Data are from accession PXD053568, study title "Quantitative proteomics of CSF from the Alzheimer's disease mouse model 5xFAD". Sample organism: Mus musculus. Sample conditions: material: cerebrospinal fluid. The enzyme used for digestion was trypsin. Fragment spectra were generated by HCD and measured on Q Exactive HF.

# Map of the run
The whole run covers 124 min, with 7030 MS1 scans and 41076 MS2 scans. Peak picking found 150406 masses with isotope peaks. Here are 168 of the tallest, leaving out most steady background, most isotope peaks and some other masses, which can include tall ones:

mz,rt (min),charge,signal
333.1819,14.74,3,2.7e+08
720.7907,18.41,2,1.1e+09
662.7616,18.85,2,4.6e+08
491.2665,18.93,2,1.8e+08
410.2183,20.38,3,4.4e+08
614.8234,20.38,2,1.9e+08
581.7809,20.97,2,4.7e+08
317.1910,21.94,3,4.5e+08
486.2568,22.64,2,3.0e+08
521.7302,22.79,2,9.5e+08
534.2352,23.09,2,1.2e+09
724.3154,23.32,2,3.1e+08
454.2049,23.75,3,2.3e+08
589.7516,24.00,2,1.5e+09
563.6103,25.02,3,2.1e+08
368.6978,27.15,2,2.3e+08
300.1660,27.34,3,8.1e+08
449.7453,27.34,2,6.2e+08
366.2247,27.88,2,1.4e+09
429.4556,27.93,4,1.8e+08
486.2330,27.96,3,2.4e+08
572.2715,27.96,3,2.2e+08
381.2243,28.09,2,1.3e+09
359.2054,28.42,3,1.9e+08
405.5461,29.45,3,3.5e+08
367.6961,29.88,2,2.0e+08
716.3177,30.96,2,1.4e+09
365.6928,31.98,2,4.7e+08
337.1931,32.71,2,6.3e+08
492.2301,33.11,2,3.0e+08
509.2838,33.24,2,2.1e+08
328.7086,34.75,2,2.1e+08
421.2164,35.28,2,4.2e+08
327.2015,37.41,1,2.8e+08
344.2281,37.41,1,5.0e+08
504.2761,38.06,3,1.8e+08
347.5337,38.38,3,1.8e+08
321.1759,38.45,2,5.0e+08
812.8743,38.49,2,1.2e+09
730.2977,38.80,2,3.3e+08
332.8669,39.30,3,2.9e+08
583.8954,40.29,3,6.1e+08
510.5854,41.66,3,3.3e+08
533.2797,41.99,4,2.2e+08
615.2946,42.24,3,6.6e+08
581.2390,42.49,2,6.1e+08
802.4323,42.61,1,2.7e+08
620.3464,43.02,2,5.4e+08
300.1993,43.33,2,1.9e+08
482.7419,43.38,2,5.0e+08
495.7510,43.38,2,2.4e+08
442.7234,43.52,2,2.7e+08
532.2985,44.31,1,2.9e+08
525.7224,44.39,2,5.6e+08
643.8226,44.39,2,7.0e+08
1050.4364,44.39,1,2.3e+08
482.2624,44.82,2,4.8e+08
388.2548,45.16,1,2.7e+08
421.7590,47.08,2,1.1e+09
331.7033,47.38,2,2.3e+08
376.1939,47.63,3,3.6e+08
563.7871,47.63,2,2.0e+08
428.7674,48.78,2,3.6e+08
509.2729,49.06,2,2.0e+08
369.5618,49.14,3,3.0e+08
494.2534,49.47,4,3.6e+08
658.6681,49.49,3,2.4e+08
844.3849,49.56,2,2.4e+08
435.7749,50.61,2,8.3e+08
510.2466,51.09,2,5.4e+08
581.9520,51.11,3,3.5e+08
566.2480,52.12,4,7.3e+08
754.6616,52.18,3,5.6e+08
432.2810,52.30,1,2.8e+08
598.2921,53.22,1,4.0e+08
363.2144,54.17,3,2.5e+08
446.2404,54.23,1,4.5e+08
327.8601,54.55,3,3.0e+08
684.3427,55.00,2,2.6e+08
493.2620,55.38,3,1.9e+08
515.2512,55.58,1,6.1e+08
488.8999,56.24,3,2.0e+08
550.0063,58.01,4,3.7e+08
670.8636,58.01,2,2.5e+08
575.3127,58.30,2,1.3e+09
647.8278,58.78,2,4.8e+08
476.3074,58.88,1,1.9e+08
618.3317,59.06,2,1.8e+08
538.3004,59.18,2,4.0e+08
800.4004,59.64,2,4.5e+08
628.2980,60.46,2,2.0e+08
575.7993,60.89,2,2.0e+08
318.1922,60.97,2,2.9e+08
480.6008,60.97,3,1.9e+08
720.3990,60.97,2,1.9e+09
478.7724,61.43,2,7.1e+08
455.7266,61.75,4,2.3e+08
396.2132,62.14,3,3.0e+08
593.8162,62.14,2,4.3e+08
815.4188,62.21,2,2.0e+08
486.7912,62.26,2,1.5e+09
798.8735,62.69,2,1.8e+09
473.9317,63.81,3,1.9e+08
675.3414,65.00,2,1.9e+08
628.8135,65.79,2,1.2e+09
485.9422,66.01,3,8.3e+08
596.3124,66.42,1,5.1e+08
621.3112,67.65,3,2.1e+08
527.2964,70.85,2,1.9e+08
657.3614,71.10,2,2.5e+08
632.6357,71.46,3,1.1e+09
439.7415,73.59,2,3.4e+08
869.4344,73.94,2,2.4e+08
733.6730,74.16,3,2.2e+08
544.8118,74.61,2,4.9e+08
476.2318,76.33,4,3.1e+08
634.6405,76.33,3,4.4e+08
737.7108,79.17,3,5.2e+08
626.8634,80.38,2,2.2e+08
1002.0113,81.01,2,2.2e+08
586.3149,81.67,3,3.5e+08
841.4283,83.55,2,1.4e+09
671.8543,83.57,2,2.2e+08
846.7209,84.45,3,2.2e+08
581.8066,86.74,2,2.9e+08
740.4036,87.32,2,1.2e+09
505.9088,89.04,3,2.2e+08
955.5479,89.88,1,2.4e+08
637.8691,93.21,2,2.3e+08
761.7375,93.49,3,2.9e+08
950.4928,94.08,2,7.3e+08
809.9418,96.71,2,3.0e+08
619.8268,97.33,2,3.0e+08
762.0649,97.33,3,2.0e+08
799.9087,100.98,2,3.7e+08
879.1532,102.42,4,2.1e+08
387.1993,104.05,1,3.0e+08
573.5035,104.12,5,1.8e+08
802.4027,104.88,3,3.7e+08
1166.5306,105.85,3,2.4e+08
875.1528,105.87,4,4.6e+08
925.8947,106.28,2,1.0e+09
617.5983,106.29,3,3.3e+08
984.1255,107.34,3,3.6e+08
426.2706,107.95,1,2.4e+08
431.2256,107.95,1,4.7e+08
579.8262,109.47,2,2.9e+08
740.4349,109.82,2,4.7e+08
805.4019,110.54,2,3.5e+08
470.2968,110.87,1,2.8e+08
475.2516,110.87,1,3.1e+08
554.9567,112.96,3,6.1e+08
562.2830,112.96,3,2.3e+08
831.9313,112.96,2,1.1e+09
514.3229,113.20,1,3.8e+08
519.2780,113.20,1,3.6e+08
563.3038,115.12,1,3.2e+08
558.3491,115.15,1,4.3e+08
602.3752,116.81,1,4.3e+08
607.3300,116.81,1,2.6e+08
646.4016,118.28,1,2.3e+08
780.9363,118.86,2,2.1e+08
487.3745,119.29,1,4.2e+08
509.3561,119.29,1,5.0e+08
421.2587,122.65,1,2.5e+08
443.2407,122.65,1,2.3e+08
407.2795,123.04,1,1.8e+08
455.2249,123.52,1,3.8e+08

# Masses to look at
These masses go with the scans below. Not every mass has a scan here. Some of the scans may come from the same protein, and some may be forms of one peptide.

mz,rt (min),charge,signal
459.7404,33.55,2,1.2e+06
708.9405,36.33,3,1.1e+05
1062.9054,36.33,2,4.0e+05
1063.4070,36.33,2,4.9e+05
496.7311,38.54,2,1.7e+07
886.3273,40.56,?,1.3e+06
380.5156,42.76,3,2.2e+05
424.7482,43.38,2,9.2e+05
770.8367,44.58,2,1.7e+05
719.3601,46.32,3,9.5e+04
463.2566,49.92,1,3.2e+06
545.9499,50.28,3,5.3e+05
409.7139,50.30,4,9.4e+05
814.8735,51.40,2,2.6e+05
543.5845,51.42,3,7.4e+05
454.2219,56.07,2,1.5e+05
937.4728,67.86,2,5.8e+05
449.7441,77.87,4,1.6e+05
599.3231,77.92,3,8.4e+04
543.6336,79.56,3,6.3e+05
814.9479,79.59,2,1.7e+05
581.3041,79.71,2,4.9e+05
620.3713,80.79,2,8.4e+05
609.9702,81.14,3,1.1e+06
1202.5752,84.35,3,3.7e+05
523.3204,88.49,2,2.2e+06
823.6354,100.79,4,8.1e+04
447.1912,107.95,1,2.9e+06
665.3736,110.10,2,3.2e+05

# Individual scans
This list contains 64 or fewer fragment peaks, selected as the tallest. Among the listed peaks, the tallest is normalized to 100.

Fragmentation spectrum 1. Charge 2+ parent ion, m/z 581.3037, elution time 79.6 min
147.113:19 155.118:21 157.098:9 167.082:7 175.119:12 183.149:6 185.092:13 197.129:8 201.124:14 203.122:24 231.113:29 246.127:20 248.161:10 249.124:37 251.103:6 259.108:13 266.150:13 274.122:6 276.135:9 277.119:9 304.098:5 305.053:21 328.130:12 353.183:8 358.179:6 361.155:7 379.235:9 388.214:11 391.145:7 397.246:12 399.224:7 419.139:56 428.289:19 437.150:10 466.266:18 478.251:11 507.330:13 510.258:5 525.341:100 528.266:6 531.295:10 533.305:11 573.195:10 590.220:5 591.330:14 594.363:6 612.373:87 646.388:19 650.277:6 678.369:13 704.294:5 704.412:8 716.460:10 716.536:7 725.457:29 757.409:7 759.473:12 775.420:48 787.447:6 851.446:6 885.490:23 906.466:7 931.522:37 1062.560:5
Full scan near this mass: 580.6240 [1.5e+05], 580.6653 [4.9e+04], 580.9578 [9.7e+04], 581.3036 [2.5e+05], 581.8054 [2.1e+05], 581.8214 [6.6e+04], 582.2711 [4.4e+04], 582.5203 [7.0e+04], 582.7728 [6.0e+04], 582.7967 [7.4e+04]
Putative peptide: EFC(+57.02)LSPPALK (prob. 99%)
Source protein: Complement component C7 (C7, D3YXF5)
Interpreted peaks:
| m/z | ion |
|---|---|
| 147.113 | y1 |
| 157.098 | SP-CO internal |
| 167.082 | SP-H2O internal |
| 185.092 | SP internal |
| 246.127 | C(+57.02)L-CO internal |
| 249.124 | a2 |
| 259.108 | b2-H2O |
| 266.150 | PPA internal |
| 274.122 | C(+57.02)L internal |
| 277.119 | b2 |
| 353.183 | SPPA internal |
| 361.155 | C(+57.02)LS internal |
| 379.235 | PPAL internal |
| 419.139 | b3-H2O |
| 428.289 | y4 |
| 437.150 | b3 |
| 525.341 | y5 |
| 594.363 | y6-H2O |
| 612.373 | y6 |
| 725.457 | y7 |
| 885.490 | y8 |
Probable second peptide in the scan: ISYGNDALMPSLTETK [z=3] - b2 201.124, y2 248.161, y4 478.251, b6 650.277, y6 678.369, y7 775.420, y8 906.466

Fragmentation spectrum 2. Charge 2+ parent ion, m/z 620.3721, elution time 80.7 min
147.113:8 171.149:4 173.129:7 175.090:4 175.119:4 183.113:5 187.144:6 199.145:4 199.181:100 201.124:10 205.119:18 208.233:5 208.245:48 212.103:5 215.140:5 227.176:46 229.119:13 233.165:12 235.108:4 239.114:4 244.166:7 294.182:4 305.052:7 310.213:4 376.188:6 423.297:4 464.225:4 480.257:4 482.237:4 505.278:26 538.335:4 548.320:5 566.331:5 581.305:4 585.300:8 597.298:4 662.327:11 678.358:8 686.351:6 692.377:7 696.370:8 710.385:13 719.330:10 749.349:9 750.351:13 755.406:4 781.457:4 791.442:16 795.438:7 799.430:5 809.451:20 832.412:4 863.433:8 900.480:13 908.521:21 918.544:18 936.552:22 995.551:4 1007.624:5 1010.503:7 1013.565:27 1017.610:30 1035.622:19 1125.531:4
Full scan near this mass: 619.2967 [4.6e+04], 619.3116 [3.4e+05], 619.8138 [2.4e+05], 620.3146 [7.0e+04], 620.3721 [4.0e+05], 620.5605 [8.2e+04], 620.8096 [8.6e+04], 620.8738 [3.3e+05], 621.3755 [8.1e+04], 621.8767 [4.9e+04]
Putative peptide: LILTLTHGSVVS (prob. 99%)
Source protein: Fatty acid-binding protein, heart (Fabp3, P11404)
Interpreted peaks:
| m/z | ion |
|---|---|
| 171.149 | VV-CO internal |
| 187.144 | LT-CO internal |
| 199.145 | VV internal |
| 199.181 | a2 |
| 205.119 | y2 |
| 215.140 | LT internal |
| 227.176 | b2 |
| 239.114 | TH internal |
| 423.297 | b4-H2O |
| 585.300 | y6 |
| 686.351 | y7 |
| 799.430 | y8 |
| 900.480 | y9 |
| 918.544 | b9-H2O |
| 936.552 | b9 |
| 995.551 | y10-H2O |
| 1007.624 | a10 |
| 1013.565 | y10 |
| 1017.610 | b10-H2O |
| 1035.622 | b10 |

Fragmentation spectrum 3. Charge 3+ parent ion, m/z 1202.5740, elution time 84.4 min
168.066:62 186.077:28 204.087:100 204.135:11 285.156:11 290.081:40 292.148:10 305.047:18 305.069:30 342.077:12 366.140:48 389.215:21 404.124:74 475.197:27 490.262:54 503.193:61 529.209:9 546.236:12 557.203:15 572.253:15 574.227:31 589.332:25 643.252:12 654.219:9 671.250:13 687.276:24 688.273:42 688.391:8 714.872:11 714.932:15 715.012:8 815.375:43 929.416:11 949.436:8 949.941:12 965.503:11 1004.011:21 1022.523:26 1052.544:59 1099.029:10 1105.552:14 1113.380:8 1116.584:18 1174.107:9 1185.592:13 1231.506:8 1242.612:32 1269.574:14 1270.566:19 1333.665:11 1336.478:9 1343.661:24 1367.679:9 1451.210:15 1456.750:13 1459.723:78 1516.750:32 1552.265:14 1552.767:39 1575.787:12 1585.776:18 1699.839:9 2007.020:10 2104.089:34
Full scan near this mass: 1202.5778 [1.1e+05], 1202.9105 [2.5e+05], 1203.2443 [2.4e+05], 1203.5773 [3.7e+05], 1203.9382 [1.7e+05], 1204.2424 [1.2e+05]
Putative peptide: C(+57.02)ENVANPSC(+57.02)NIDKPPPNIELTGYGYNVVTGQGK (prob. 99%)
Source protein: Complement component C7 (C7, D3YXF5)
Interpreted peaks:
| m/z | ion |
|---|---|
| 204.135 | y2 |
| 285.156 | NVA internal |
| 290.081 | b2 |
| 389.215 | y4 |
| 404.124 | b3 |
| 475.197 | a4 |
| 490.262 | y5 |
| 503.193 | b4 |
| 546.236 | a5 |
| 557.203 | b5-NH3 |
| 572.253 | PSC(+57.02)NI internal |
| 574.227 | b5 |
| 589.332 | y6 |
| 671.250 | b6-NH3 |
| 687.276 | PSC(+57.02)NID internal |
| 688.273 | b6 |
| 965.503 | y9 |
| 1004.011 | y19²⁺ |
| 1022.523 | y10 |
| 1052.544 | y20²⁺ |
| 1116.584 | y21²⁺ |
| 1174.107 | y22²⁺ |
| 1185.592 | y11 |
| 1242.612 | y12 |
| 1343.661 | y13 |
| 1367.679 | y25²⁺ |
| 1451.210 | y27-NH3²⁺ |
| 1456.750 | y14 |
| 1459.723 | y27²⁺ |
| 1516.750 | y28²⁺ |
| 1552.265 | y29²⁺ |
| 1552.767 | y29²⁺ 13C |
| 1585.776 | y15 |
| 2007.020 | y19 |
| 2104.089 | y20 |

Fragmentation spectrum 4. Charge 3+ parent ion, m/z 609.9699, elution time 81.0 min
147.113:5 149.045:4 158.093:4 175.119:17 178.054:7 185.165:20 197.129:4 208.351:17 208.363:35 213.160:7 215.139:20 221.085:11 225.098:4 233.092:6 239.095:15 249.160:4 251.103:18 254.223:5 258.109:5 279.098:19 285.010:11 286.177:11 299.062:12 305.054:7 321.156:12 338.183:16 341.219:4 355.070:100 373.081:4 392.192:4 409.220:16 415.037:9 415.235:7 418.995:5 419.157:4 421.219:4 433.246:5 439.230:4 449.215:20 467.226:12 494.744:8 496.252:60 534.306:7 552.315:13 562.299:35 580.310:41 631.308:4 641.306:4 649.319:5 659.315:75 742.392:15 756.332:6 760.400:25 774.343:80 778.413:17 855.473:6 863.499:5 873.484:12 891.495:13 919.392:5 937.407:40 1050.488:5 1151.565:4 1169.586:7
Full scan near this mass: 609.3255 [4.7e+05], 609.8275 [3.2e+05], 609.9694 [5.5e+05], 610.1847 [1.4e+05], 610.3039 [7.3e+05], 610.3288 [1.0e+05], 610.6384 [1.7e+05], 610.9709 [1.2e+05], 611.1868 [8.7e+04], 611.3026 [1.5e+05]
Putative peptide: ELSHLPTLYDYSAYR (prob. 99%)
Source protein: Complement component C7 (C7, D3YXF5)
Interpreted peaks:
| m/z | ion |
|---|---|
| 158.093 | y1-NH3 |
| 175.119 | y1 |
| 215.139 | a2 |
| 225.098 | SH internal |
| 233.092 | YS-H2O internal |
| 251.103 | YS internal |
| 279.098 | YD internal |
| 321.156 | y2-NH3 |
| 338.183 | y2 |
| 392.192 | y3-NH3 |
| 409.220 | y3 |
| 439.230 | a4 |
| 449.215 | b4-H2O |
| 467.226 | b4 |
| 496.252 | y4 |
| 552.315 | a5 |
| 562.299 | b5-H2O |
| 580.310 | b5 |
| 641.306 | y5-H2O |
| 659.315 | y5 |
| 756.332 | y6-H2O |
| 760.400 | b7-H2O |
| 774.343 | y6 |
| 778.413 | b7 |
| 863.499 | a8 |
| 873.484 | b8-H2O |
| 891.495 | b8 |
| 919.392 | y7-H2O |
| 937.407 | y7 |
| 1050.488 | y8 |
| 1151.565 | b10-H2O |
| 1169.586 | b10 |

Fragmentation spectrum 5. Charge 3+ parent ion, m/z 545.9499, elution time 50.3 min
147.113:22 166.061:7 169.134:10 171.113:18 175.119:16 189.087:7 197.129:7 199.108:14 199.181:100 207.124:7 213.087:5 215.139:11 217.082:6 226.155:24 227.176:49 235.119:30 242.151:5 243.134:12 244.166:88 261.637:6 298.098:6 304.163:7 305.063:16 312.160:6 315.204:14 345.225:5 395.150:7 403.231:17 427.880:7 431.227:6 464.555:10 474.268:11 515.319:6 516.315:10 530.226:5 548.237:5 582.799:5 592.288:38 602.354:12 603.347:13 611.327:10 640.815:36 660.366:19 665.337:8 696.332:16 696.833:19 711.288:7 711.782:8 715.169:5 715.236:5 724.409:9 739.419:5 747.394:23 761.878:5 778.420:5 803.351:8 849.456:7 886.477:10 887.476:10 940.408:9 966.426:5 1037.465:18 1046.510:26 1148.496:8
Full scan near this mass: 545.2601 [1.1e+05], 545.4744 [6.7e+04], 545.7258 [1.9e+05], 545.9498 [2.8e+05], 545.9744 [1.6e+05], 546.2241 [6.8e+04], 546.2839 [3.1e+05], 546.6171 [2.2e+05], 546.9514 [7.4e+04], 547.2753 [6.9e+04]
Putative peptide: LLEPHC(+57.02)FHSSLAPK (prob. 99%)
Source protein: Complement component C7 (C7, D3YXF5)
Interpreted peaks:
| m/z | ion |
|---|---|
| 147.113 | y1 |
| 199.181 | a2 |
| 207.124 | PH-CO internal |
| 215.139 | LE-CO internal |
| 226.155 | y2-H2O |
| 227.176 | b2 |
| 235.119 | PH internal |
| 243.134 | LE internal |
| 244.166 | y2 |
| 298.098 | HC(+57.02) internal |
| 315.204 | y3 |
| 395.150 | PHC(+57.02) internal |
| 515.319 | y5 |
| 592.288 | y10²⁺ |
| 602.354 | y6 |
| 640.815 | y11²⁺ |
| 696.332 | y12-H2O²⁺ |
| 696.833 | y12-H2O²⁺ 13C |
| 761.878 | y13²⁺ |
| 886.477 | y8 |
| 887.476 | y8 13C |
| 1046.510 | y9 |
Probable second peptide in the scan: AAVAIQSQFR [z=2] - y1 175.119, b3 242.151, y5 665.337, y6 778.420, y7 849.456

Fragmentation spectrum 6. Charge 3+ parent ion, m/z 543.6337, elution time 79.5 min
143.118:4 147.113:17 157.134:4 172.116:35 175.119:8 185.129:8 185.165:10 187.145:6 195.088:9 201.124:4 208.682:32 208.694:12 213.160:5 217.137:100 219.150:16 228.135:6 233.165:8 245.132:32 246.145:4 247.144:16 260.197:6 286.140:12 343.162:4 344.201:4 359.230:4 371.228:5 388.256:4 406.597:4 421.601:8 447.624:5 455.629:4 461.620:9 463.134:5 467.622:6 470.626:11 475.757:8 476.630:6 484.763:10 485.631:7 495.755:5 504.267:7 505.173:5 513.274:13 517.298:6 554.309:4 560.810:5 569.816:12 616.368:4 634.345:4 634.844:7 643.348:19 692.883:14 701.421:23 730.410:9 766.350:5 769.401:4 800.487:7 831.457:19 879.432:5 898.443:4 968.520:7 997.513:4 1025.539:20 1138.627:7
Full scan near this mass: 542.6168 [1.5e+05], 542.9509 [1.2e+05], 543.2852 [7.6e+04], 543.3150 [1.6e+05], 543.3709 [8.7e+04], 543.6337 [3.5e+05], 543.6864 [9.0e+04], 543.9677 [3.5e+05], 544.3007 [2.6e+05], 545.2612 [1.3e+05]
Putative peptide: MLVFLGHTNVEQIK (prob. 99%)
Source protein: Complement C1r-A subcomponent (C1ra, Q8CG16)
Interpreted peaks:
| m/z | ion |
|---|---|
| 147.113 | y1 |
| 185.165 | LV-CO internal |
| 195.088 | GH internal |
| 213.160 | LV internal |
| 217.137 | a2 |
| 219.150 | VF-CO internal |
| 245.132 | b2 |
| 247.144 | VF internal |
| 260.197 | y2 |
| 343.162 | NVE internal |
| 344.201 | b3 |
| 371.228 | y3-NH3 |
| 388.256 | y3 |
| 475.757 | y8-H2O²⁺ |
| 484.763 | y8²⁺ |
| 504.267 | y9-H2O²⁺ |
| 513.274 | y9²⁺ |
| 517.298 | y4 |
| 560.810 | y10-H2O²⁺ |
| 569.816 | y10²⁺ |
| 616.368 | y5 |
| 634.345 | y11-H2O²⁺ |
| 643.348 | y11²⁺ |
| 692.883 | y12²⁺ |
| 730.410 | y6 |
| 831.457 | y7 |
| 968.520 | y8 |
| 1025.539 | y9 |
| 1138.627 | y10 |

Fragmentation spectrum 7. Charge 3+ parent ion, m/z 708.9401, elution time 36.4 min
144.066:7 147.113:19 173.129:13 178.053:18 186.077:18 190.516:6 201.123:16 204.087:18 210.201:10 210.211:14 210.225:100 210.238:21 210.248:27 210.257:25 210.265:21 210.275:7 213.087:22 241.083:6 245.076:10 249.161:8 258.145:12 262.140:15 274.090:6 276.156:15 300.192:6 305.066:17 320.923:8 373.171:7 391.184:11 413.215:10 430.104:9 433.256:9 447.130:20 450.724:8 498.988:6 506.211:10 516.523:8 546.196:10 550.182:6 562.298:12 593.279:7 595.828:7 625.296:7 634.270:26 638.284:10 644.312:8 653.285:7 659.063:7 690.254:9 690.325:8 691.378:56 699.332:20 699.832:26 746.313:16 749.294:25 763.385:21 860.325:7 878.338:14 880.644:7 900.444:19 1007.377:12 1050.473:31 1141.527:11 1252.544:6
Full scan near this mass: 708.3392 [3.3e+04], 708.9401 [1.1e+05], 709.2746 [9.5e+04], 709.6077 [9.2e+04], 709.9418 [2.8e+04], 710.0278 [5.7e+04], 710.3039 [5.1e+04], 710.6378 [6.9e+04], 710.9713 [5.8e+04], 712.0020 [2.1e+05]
Putative peptide: SLVC(+57.02)NGDPDC(+57.02)EEDGADEDK (prob. 99%)
Source protein: Complement component C7 (C7, D3YXF5)
Interpreted peaks:
| m/z | ion |
|---|---|
| 147.113 | y1 |
| 173.129 | a2 |
| 201.123 | b2 |
| 262.140 | y2 |
| 300.192 | b3 |
| 373.171 | y3-H2O |
| 391.184 | y3 |
| 447.130 | C(+57.02)NGD internal |
| 506.211 | y4 |
| 634.270 | y6 |
| 690.254 | y12²⁺ |
| 746.313 | b7 |
| 749.294 | y7 |
| 860.325 | y8-H2O |
| 878.338 | y8 |
| 1007.377 | y9 |

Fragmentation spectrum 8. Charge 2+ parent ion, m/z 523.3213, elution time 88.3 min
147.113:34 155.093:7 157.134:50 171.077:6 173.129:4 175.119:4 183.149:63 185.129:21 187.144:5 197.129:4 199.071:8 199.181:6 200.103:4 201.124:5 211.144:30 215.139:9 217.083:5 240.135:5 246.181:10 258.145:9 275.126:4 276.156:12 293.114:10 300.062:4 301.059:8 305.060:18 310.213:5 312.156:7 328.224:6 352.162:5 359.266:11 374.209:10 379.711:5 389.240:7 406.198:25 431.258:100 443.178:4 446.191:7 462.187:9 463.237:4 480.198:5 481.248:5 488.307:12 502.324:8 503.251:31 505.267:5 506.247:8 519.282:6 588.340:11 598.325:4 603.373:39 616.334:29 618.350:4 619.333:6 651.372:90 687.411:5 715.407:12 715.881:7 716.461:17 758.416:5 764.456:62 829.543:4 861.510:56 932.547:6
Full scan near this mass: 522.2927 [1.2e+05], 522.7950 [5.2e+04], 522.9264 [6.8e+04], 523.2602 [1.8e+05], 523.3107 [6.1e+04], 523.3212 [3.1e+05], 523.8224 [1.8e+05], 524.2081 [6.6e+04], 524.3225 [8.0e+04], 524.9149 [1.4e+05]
Putative peptide: LAPLYELVK (prob. 99%)
Source protein: Complement component C7 (C7, D3YXF5)
Interpreted peaks:
| m/z | ion |
|---|---|
| 147.113 | y1 |
| 157.134 | a2 |
| 183.149 | PL-CO internal |
| 185.129 | b2 |
| 211.144 | PL internal |
| 246.181 | y2 |
| 293.114 | YE internal |
| 359.266 | y3 |
| 374.209 | PLY internal |
| 406.198 | LYE internal |
| 431.258 | y7²⁺ |
| 488.307 | y4 |
| 503.251 | PLYE internal |
| 505.267 | YELV internal |
| 519.282 | LYEL internal |
| 616.334 | PLYEL internal |
| 651.372 | y5 |
| 715.407 | PLYELV internal |
| 764.456 | y6 |
| 861.510 | y7 |
| 932.547 | y8 |

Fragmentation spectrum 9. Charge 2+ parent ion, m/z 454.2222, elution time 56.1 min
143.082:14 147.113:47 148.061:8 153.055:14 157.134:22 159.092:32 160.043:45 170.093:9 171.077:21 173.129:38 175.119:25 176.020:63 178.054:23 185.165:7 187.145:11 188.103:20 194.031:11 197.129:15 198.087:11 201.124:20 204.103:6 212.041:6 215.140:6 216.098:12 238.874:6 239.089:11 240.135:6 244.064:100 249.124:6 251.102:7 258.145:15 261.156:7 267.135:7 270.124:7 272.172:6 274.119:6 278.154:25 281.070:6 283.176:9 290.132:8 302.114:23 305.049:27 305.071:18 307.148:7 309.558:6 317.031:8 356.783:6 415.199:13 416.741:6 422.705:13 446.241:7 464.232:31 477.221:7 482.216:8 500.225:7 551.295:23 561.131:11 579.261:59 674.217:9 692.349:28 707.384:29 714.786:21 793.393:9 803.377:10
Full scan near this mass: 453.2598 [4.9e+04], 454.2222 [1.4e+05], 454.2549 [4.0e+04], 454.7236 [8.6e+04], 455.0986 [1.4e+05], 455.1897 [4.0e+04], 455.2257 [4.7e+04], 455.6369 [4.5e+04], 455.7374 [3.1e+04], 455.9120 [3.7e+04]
Putative peptide: NTIDWMK (prob. 99%)
Source protein: Matrix metalloproteinase-16 (Mmp16, Q9WTR0)
Interpreted peaks:
| m/z | ion |
|---|---|
| 147.113 | y1 |
| 159.092 | immonium W |
| 188.103 | a2 |
| 198.087 | b2-H2O |
| 216.098 | b2 |
| 278.154 | y2 |
| 290.132 | y4²⁺ |
| 415.199 | IDW internal |
| 464.232 | y3 |
| 579.261 | y4 |
| 692.349 | y5 |
| 793.393 | y6 |

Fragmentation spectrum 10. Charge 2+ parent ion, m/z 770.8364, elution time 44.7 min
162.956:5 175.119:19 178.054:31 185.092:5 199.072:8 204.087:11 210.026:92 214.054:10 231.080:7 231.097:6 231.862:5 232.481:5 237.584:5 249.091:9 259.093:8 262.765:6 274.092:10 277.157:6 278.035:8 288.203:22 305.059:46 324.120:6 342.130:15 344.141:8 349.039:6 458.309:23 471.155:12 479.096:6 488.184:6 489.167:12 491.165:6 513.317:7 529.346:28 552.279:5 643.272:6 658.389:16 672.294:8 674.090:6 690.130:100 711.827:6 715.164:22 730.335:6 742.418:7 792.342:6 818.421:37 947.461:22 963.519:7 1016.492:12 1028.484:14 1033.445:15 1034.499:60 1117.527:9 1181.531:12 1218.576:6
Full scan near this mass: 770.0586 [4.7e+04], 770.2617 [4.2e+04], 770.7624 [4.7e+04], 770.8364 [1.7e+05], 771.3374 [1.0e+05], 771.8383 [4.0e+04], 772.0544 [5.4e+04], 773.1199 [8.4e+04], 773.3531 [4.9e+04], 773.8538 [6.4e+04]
Putative peptide: EETM(+15.99)SEC(+57.02)EAGILR (prob. 99%)
Source protein: Complement component C7 (C7, D3YXF5)
Interpreted peaks:
| m/z | ion |
|---|---|
| 175.119 | y1 |
| 231.097 | a2 |
| 259.093 | b2 |
| 288.203 | y2 |
| 342.130 | b3-H2O |
| 458.309 | y4 |
| 489.167 | b4-H2O |
| 529.346 | y5 |
| 658.389 | y6 |
| 818.421 | y7 |
| 947.461 | y8 |
| 1016.492 | y9-H2O |
| 1034.499 | y9 |
| 1117.527 | y10-CH4SO |
| 1181.531 | y10 |
| 1218.576 | y11-CH4SO |

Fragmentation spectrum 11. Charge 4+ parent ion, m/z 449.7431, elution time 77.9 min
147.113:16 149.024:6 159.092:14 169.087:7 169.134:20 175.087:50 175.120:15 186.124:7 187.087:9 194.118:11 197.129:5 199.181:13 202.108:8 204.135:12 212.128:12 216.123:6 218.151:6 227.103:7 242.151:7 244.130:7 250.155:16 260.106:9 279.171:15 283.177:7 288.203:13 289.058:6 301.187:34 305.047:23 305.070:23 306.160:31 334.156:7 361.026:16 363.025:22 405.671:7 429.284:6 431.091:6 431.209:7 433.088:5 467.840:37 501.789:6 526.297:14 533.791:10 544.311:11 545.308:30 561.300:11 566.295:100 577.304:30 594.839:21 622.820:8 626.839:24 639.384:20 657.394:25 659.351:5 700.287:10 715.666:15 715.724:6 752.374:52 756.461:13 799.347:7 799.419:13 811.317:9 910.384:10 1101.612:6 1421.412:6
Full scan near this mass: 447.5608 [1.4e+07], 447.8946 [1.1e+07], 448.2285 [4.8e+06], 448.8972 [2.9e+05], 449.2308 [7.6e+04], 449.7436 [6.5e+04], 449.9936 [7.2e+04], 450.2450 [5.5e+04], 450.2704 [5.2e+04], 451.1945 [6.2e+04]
Putative peptide: LQFDHWNVVLDKPGK (prob. 99%)
Source protein: Olfactory marker protein (Omp, Q64288)
Interpreted peaks:
| m/z | ion |
|---|---|
| 147.113 | y1 |
| 159.092 | immonium W |
| 186.124 | y2-H2O |
| 204.135 | y2 |
| 242.151 | b2 |
| 283.177 | y3-H2O |
| 301.187 | y3 |
| 429.284 | y4 |
| 526.297 | y5-H2O |
| 544.311 | y5 |
| 639.384 | y6-H2O |
| 657.394 | y6 |
| 756.461 | y7 |

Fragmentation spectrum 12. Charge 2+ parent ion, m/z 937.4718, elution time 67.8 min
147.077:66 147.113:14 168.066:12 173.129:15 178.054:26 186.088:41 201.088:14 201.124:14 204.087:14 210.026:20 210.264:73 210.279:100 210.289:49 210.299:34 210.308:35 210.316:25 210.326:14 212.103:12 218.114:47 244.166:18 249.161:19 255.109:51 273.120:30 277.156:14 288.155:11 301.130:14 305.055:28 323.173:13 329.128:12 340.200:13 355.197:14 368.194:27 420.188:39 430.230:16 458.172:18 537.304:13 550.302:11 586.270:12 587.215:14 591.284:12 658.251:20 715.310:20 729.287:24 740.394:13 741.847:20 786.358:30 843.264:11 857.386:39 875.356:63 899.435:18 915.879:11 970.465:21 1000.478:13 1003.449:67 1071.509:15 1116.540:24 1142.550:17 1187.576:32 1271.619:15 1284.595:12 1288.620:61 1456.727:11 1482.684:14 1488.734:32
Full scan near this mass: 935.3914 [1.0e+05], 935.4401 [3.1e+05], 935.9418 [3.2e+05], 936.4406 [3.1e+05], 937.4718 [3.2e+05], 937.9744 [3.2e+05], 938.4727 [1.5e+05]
Putative peptide: GQSISITAIKPC(+57.02)AEEAAQ (prob. 99%)
Source protein: Complement component C7 (C7, D3YXF5)
Interpreted peaks:
| m/z | ion |
|---|---|
| 147.077 | y1 |
| 186.088 | b2 |
| 201.088 | y2-NH3 |
| 218.114 | y2 |
| 255.109 | b3-H2O |
| 273.120 | b3 |
| 288.155 | SIS internal |
| 329.128 | PC(+57.02)A internal |
| 368.194 | b4-H2O |
| 458.172 | PC(+57.02)AE internal |
| 587.215 | PC(+57.02)AEE internal |
| 658.251 | PC(+57.02)AEEA internal |
| 740.394 | b8-H2O |
| 875.356 | y8 |
| 1003.449 | y9 |
| 1116.540 | y10 |
| 1187.576 | y11 |
| 1288.620 | y12 |
| 1456.727 | b14 |
| 1488.734 | y14 |

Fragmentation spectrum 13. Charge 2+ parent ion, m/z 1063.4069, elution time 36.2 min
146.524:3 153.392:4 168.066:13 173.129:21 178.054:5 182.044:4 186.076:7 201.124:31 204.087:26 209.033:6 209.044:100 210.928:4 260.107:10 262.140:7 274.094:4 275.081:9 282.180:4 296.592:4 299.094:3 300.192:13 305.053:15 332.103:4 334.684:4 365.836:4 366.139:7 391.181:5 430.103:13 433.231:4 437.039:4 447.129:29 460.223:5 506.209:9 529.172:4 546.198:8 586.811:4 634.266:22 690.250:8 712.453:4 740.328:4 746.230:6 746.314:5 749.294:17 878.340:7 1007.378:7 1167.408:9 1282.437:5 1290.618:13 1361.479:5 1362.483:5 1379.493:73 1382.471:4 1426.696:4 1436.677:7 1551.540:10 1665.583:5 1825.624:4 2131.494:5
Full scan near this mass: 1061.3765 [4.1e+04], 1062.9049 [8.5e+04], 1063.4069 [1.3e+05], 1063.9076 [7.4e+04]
Putative peptide: SLVC(+57.02)NGDPDC(+57.02)EEDGADEDK picked at isotope +1 (prob. 99%)
Source protein: Complement component C7 (C7, D3YXF5)
Interpreted peaks:
| m/z | ion |
|---|---|
| 173.129 | a2 |
| 201.124 | b2 |
| 260.107 | VC(+57.02) internal |
| 262.140 | y2 |
| 275.081 | C(+57.02)N internal |
| 282.180 | b3-H2O |
| 300.192 | b3 |
| 332.103 | C(+57.02)NG internal |
| 391.181 | y3 |
| 447.129 | C(+57.02)NGD internal |
| 460.223 | b4 |
| 506.209 | y4 |
| 634.266 | y6 |
| 690.250 | y12²⁺ |
| 746.230 | PDC(+57.02)EED internal |
| 746.314 | b7 |
| 749.294 | y7 |
| 878.340 | y8 |
| 1007.378 | y9 |
| 1167.408 | y10 |
| 1282.437 | y11 |
| 1361.479 | y12-H2O |
| 1362.483 | y12-H2O 13C |
| 1379.493 | y12 |
| 1551.540 | y14 |
| 1665.583 | y15 |
| 1825.624 | y16 |

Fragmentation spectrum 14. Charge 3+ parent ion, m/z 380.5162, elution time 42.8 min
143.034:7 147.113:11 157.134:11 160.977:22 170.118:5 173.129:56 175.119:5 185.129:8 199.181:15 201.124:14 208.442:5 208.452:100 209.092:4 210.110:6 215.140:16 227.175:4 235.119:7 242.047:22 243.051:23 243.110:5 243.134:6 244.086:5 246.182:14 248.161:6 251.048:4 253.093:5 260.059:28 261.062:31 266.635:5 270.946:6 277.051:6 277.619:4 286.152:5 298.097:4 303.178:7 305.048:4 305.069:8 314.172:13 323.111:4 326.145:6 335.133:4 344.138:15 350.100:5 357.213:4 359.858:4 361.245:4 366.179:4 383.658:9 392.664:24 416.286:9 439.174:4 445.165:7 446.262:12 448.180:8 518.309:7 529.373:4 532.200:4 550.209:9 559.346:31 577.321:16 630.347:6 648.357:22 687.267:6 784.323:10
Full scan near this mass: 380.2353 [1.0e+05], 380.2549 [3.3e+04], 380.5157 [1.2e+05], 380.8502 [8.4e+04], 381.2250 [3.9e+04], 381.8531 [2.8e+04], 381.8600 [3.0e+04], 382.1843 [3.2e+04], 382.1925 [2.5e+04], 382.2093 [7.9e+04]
Compared with scan 5, this peptide measures about 496.30 Da lighter. The peaks in common include that scan's b2. Moved by the same mass, divided by the ion's charge: that scan's y9 to 550.209 (y4 here), y10²⁺ to 344.138 (y5²⁺ here), y11²⁺ to 392.664 (y6²⁺ here).
Putative peptide: LLEPHC(+57.02)FHS (prob. 99%)
Source protein: Complement component C7 (C7, D3YXF5)
Interpreted peaks:
| m/z | ion |
|---|---|
| 199.181 | a2 |
| 227.175 | b2 |
| 243.110 | y2 |
| 335.133 | y5-H2O²⁺ |
| 344.138 | y5²⁺ |
| 383.658 | y6-H2O²⁺ |
| 392.664 | y6²⁺ |
| 448.180 | y7-H2O²⁺ |
| 532.200 | y4-H2O |
| 550.209 | y4 |
| 687.267 | y5 |
| 784.323 | y6 |

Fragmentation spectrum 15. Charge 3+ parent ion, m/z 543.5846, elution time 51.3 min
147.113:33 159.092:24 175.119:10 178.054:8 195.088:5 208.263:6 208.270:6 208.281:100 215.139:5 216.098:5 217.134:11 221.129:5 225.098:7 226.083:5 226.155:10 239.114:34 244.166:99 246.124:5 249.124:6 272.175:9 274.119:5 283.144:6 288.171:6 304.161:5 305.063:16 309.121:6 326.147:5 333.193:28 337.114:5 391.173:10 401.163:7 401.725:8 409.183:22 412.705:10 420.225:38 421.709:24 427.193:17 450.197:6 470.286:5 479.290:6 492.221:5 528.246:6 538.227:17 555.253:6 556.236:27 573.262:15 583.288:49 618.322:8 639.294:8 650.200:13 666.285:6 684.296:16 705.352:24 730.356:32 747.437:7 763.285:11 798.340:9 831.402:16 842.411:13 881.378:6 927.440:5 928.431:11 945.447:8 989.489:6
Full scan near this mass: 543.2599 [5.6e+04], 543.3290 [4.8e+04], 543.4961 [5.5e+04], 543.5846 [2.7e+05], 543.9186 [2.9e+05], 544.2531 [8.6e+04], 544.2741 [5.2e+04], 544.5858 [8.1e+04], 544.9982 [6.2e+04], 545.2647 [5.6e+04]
Putative peptide: HTSTEQNTFYSWK (prob. 99%)
Source protein: Complement component C7 (C7, D3YXF5)
Interpreted peaks:
| m/z | ion |
|---|---|
| 147.113 | y1 |
| 159.092 | immonium W |
| 216.098 | NT internal |
| 221.129 | TF-CO internal |
| 239.114 | b2 |
| 246.124 | SW-CO internal |
| 249.124 | TF internal |
| 274.119 | SW internal |
| 283.144 | y4-H2O²⁺ |
| 326.147 | b3 |
| 333.193 | y2 |
| 409.183 | b4-H2O |
| 420.225 | y3 |
| 427.193 | b4 |
| 450.197 | b8²⁺ |
| 528.246 | y8-H2O²⁺ |
| 538.227 | b5-H2O |
| 556.236 | b5 |
| 583.288 | y4 |
| 666.285 | b6-H2O |
| 684.296 | b6 |
| 730.356 | y5 |
| 798.340 | b7 |
| 831.402 | y6 |
| 881.378 | b8-H2O |
| 927.440 | y7-H2O |
| 945.447 | y7 |

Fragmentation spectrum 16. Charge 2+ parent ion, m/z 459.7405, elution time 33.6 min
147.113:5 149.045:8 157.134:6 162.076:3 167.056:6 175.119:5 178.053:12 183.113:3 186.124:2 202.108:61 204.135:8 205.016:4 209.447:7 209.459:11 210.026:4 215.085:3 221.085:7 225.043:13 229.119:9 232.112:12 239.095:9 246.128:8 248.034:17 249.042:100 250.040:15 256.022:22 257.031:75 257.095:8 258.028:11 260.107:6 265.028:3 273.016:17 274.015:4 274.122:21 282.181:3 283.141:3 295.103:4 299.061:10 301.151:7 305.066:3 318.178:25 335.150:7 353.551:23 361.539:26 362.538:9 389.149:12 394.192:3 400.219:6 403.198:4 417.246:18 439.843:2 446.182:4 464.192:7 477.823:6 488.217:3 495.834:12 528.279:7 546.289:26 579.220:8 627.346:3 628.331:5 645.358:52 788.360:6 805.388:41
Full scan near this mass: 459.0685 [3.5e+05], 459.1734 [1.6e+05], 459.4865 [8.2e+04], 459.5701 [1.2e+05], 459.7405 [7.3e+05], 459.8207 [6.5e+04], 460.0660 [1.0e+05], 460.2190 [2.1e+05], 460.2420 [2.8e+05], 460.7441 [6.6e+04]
Putative peptide: IC(+57.02)VEVNGK (prob. 99%)
Source protein: Complement component C7 (C7, D3YXF5)
Interpreted peaks:
| m/z | ion |
|---|---|
| 147.113 | y1 |
| 186.124 | y2-H2O |
| 204.135 | y2 |
| 246.128 | a2 |
| 274.122 | b2 |
| 301.151 | y3-NH3 |
| 318.178 | y3 |
| 389.149 | C(+57.02)VE internal |
| 394.192 | y7-H2O²⁺ |
| 400.219 | y4-NH3 |
| 403.198 | y7²⁺ |
| 417.246 | y4 |
| 488.217 | C(+57.02)VEV internal |
| 528.279 | y5-H2O |
| 546.289 | y5 |
| 627.346 | y6-H2O |
| 628.331 | y6-NH3 |
| 645.358 | y6 |
| 788.360 | y7-NH3 |
| 805.388 | y7 |

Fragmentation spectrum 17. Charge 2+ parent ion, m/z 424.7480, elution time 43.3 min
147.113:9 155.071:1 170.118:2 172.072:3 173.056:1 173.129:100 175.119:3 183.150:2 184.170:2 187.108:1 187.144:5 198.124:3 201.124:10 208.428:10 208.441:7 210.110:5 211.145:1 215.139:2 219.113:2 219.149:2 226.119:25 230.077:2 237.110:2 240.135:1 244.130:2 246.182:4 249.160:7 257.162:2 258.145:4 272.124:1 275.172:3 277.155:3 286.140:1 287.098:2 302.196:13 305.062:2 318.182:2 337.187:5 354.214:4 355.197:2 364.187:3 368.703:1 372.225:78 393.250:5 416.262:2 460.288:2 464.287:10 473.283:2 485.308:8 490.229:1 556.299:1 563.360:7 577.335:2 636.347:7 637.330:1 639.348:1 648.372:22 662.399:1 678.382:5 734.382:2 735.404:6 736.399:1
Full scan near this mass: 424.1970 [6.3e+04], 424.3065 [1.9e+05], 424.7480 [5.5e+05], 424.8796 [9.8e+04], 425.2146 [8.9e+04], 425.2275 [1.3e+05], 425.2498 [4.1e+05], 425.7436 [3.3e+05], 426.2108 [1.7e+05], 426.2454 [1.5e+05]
Putative peptide: SIYLPQK (prob. 98%)
Source protein: Complement C1r-A subcomponent (C1ra, Q8CG16) (or a close relative)
Interpreted peaks:
| m/z | ion |
|---|---|
| 147.113 | y1 |
| 173.129 | a2 |
| 183.150 | LP-CO internal |
| 198.124 | PQ-CO internal |
| 201.124 | b2 |
| 211.145 | LP internal |
| 226.119 | PQ internal |
| 249.160 | IY-CO internal |
| 257.162 | y2-H2O |
| 258.145 | y2-NH3 |
| 275.172 | y2 |
| 277.155 | IY internal |
| 354.214 | y3-H2O |
| 355.197 | y3-NH3 |
| 364.187 | b3 |
| 372.225 | y3 |
| 485.308 | y4 |
| 648.372 | y5 |

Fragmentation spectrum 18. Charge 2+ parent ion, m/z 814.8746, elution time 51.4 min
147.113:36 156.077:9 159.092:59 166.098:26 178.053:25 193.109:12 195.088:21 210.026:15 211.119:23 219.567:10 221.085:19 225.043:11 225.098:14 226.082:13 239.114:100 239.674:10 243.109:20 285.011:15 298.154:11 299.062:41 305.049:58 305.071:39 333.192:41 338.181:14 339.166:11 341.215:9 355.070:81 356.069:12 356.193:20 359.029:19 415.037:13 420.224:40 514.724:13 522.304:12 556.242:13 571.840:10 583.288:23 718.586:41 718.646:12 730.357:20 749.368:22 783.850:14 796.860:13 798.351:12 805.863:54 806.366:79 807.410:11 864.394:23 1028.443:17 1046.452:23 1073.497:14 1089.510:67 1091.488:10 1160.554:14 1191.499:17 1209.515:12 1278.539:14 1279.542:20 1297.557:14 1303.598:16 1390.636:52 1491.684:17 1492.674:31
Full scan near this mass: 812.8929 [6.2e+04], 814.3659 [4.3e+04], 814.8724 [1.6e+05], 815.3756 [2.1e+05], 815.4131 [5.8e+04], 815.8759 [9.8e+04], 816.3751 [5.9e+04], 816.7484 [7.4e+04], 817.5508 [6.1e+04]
Same neutral mass as scan 15, at another charge and at about the same time. The peaks in common include that scan's b2, b5, b7, y1, y2, y3, y4 and y5.
Putative peptide: HTSTEQNTFYSWK (prob. 99%)
Source protein: Complement component C7 (C7, D3YXF5)
Interpreted peaks:
| m/z | ion |
|---|---|
| 147.113 | y1 |
| 159.092 | immonium W |
| 211.119 | a2 |
| 239.114 | b2 |
| 243.109 | QN internal |
| 298.154 | a3 |
| 333.192 | y2 |
| 420.224 | y3 |
| 514.724 | b9-H2O²⁺ |
| 556.242 | b5 |
| 583.288 | y4 |
| 730.357 | y5 |
| 798.351 | b7 |
| 805.863 | prec-H2O²⁺ |
| 806.366 | prec-NH3²⁺ |
| 1028.443 | b9-H2O |
| 1046.452 | b9 |
| 1073.497 | y8 |
| 1191.499 | b10-H2O |
| 1209.515 | b10 |
| 1278.539 | b11-H2O |
| 1279.542 | b11-NH3 |
| 1303.598 | y10 |
| 1390.636 | y11 |
| 1491.684 | y12 |

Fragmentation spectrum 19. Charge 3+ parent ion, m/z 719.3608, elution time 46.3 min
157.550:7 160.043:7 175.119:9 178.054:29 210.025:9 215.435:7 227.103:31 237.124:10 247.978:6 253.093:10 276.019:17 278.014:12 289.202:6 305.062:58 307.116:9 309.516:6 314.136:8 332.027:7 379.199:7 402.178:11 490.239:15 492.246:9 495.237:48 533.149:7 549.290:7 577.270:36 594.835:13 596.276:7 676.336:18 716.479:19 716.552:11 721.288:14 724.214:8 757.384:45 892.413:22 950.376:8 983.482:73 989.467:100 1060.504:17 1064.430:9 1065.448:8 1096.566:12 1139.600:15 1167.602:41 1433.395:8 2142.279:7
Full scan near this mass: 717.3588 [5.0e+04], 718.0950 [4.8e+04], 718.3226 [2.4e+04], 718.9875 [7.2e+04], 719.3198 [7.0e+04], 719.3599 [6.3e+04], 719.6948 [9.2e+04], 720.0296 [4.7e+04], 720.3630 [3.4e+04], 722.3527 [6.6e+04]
Putative peptide: VRTEEAAPEIAPSEVSGGGGSR (prob. 90%)
Source protein: Contactin-3 (Cntn3, Q07409)
Interpreted peaks:
| m/z | ion |
|---|---|
| 175.119 | y1 |
| 227.103 | PE internal |
| 314.136 | PSE internal |
| 379.199 | b7²⁺ |
| 490.239 | y6 |
| 492.246 | b9²⁺ |
| 495.237 | y11²⁺ |
| 577.270 | y7 |
| 676.336 | y8 |
| 757.384 | b7 |
| 892.413 | y10 |
| 983.482 | b9 |
| 989.467 | y11 |
| 1060.504 | y12 |
| 1096.566 | b10 |
| 1139.600 | a11 |
| 1167.602 | b11 |

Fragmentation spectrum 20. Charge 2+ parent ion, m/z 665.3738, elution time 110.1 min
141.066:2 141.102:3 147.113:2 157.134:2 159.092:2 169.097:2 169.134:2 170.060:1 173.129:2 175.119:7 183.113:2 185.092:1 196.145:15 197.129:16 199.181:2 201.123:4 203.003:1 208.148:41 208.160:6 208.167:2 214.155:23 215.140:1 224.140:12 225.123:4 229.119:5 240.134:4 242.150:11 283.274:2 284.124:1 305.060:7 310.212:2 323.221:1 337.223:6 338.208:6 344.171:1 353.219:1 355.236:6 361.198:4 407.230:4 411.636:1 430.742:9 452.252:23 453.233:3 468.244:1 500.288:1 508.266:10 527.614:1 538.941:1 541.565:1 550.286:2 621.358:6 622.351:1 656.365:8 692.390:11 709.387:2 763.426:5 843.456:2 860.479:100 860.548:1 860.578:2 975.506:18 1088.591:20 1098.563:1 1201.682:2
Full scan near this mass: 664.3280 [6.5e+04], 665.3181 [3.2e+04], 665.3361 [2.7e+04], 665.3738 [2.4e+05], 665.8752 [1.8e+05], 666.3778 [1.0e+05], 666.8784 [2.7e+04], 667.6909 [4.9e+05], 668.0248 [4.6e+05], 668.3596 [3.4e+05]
Putative peptide: QLLDPAAIFWR (prob. 99%)
Source protein: Olfactory marker protein (Omp, Q64288)
Interpreted peaks:
| m/z | ion |
|---|---|
| 141.102 | PA-CO internal |
| 159.092 | immonium W |
| 169.097 | PA internal |
| 175.119 | y1 |
| 201.123 | LD-CO internal |
| 214.155 | a2 |
| 224.140 | b2-H2O |
| 225.123 | b2-NH3 |
| 229.119 | LD internal |
| 240.134 | PAA internal |
| 242.150 | b2 |
| 284.124 | DPA internal |
| 337.223 | b3-H2O |
| 338.208 | b3-NH3 |
| 344.171 | y2-NH3 |
| 353.219 | PAAI internal |
| 355.236 | b3 |
| 361.198 | y2 |
| 430.742 | y7²⁺ |
| 452.252 | b4-H2O |
| 453.233 | b4-NH3 |
| 500.288 | PAAIF internal |
| 508.266 | y3 |
| 550.286 | b5-NH3 |
| 621.358 | y4 |
| 656.365 | prec-H2O²⁺ |
| 692.390 | y5 |
| 709.387 | b7 |
| 763.426 | y6 |
| 843.456 | y7-NH3 |
| 860.479 | y7 |
| 975.506 | y8 |
| 1088.591 | y9 |
| 1201.682 | y10 |

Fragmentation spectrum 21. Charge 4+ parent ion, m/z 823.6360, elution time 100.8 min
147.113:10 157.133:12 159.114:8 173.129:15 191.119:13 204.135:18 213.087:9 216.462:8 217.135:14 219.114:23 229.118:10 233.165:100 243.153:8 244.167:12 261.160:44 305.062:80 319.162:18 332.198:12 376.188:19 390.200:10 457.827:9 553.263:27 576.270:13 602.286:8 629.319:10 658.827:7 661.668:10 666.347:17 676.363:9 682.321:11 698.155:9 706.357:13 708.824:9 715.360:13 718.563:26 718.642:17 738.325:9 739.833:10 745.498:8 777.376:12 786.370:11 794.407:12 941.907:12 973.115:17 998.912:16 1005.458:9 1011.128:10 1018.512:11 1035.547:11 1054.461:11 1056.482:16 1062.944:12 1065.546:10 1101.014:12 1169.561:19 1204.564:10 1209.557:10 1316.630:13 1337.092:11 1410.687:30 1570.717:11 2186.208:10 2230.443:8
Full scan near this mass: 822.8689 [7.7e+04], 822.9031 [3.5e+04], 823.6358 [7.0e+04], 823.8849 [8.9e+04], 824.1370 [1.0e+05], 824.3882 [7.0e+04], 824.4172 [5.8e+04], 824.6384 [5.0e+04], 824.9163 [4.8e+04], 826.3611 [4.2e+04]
Putative peptide: FLDPFEIDDHQQVHC(+57.02)PYDQLQIYAN(+0.98)GK (prob. 90%)
Source protein: Complement C1r-A subcomponent (C1ra, Q8CG16) (or a close relative)
Interpreted peaks:
| m/z | ion |
|---|---|
| 147.113 | y1 |
| 204.135 | y2 |
| 233.165 | a2 |
| 243.153 | b2-H2O |
| 261.160 | b2 |
| 319.162 | y3 |
| 376.188 | b3 |
| 390.200 | y4 |
| 553.263 | y5 |
| 602.286 | PFEID internal |
| 666.347 | y6 |
| 777.376 | y7-NH3 |
| 794.407 | y7 |
| 1011.128 | y25³⁺ |
| 1035.547 | y9 |
| 1410.687 | y12 |
| 1570.717 | y13 |

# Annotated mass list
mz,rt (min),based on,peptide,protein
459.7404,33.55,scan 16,IC(+57.02)VEVNGK,C7
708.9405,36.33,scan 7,SLVC(+57.02)NGDPDC(+57.02)EEDGADEDK,C7
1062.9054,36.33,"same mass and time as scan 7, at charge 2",SLVC(+57.02)NGDPDC(+57.02)EEDGADEDK,C7
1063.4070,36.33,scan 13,SLVC(+57.02)NGDPDC(+57.02)EEDGADEDK picked at isotope +1,C7
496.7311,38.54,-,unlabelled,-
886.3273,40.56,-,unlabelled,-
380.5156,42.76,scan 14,LLEPHC(+57.02)FHS,C7
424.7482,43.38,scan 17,SIYLPQK,C1ra (or a close relative)
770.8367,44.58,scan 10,EETM(+15.99)SEC(+57.02)EAGILR,C7
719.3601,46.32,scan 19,VRTEEAAPEIAPSEVSGGGGSR,Cntn3
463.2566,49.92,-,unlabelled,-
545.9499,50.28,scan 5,LLEPHC(+57.02)FHSSLAPK,C7
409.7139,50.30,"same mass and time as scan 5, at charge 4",LLEPHC(+57.02)FHSSLAPK,C7
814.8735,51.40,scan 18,HTSTEQNTFYSWK,C7
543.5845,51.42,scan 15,HTSTEQNTFYSWK,C7
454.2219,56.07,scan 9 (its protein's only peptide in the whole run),NTIDWMK,Mmp16 (rests on one peptide)
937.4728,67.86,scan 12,GQSISITAIKPC(+57.02)AEEAAQ,C7
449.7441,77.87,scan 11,LQFDHWNVVLDKPGK,Omp
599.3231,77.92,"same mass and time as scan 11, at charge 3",LQFDHWNVVLDKPGK,Omp
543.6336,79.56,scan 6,MLVFLGHTNVEQIK,C1ra
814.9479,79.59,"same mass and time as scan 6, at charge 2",MLVFLGHTNVEQIK,C1ra
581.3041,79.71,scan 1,EFC(+57.02)LSPPALK,C7
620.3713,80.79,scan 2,LILTLTHGSVVS,Fabp3
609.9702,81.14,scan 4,ELSHLPTLYDYSAYR,C7
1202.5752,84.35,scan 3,C(+57.02)ENVANPSC(+57.02)NIDKPPPNIELTGYGYNVVTGQGK,C7
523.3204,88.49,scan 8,LAPLYELVK,C7
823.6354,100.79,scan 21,FLDPFEIDDHQQVHC(+57.02)PYDQLQIYAN(+0.98)GK,C1ra (or a close relative)
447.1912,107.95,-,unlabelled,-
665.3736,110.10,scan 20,QLLDPAAIFWR,Omp

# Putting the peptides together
- Scans 1, 3, 4, 5, 7, 8, 10, 12, 13, 14, 15, 16 and 18: 11 peptides of Complement component C7 (C7, D3YXF5). These scans cover residues 100-151, 209-221, 278-292, 421-429, 555-578, 805-825 and 828-845 of its 845 residues.
- Scans 6, 17 and 21: 3 peptides of Complement C1r-A subcomponent (C1ra, Q8CG16). These scans cover residues 17-23, 235-261 and 519-532 of its 707 residues. 2 of the peptides could also come from a close relative.
- Scans 11 and 20: 2 peptides of Olfactory marker protein (Omp, Q64288). These scans cover residues 63-77 and 98-108 of its 163 residues.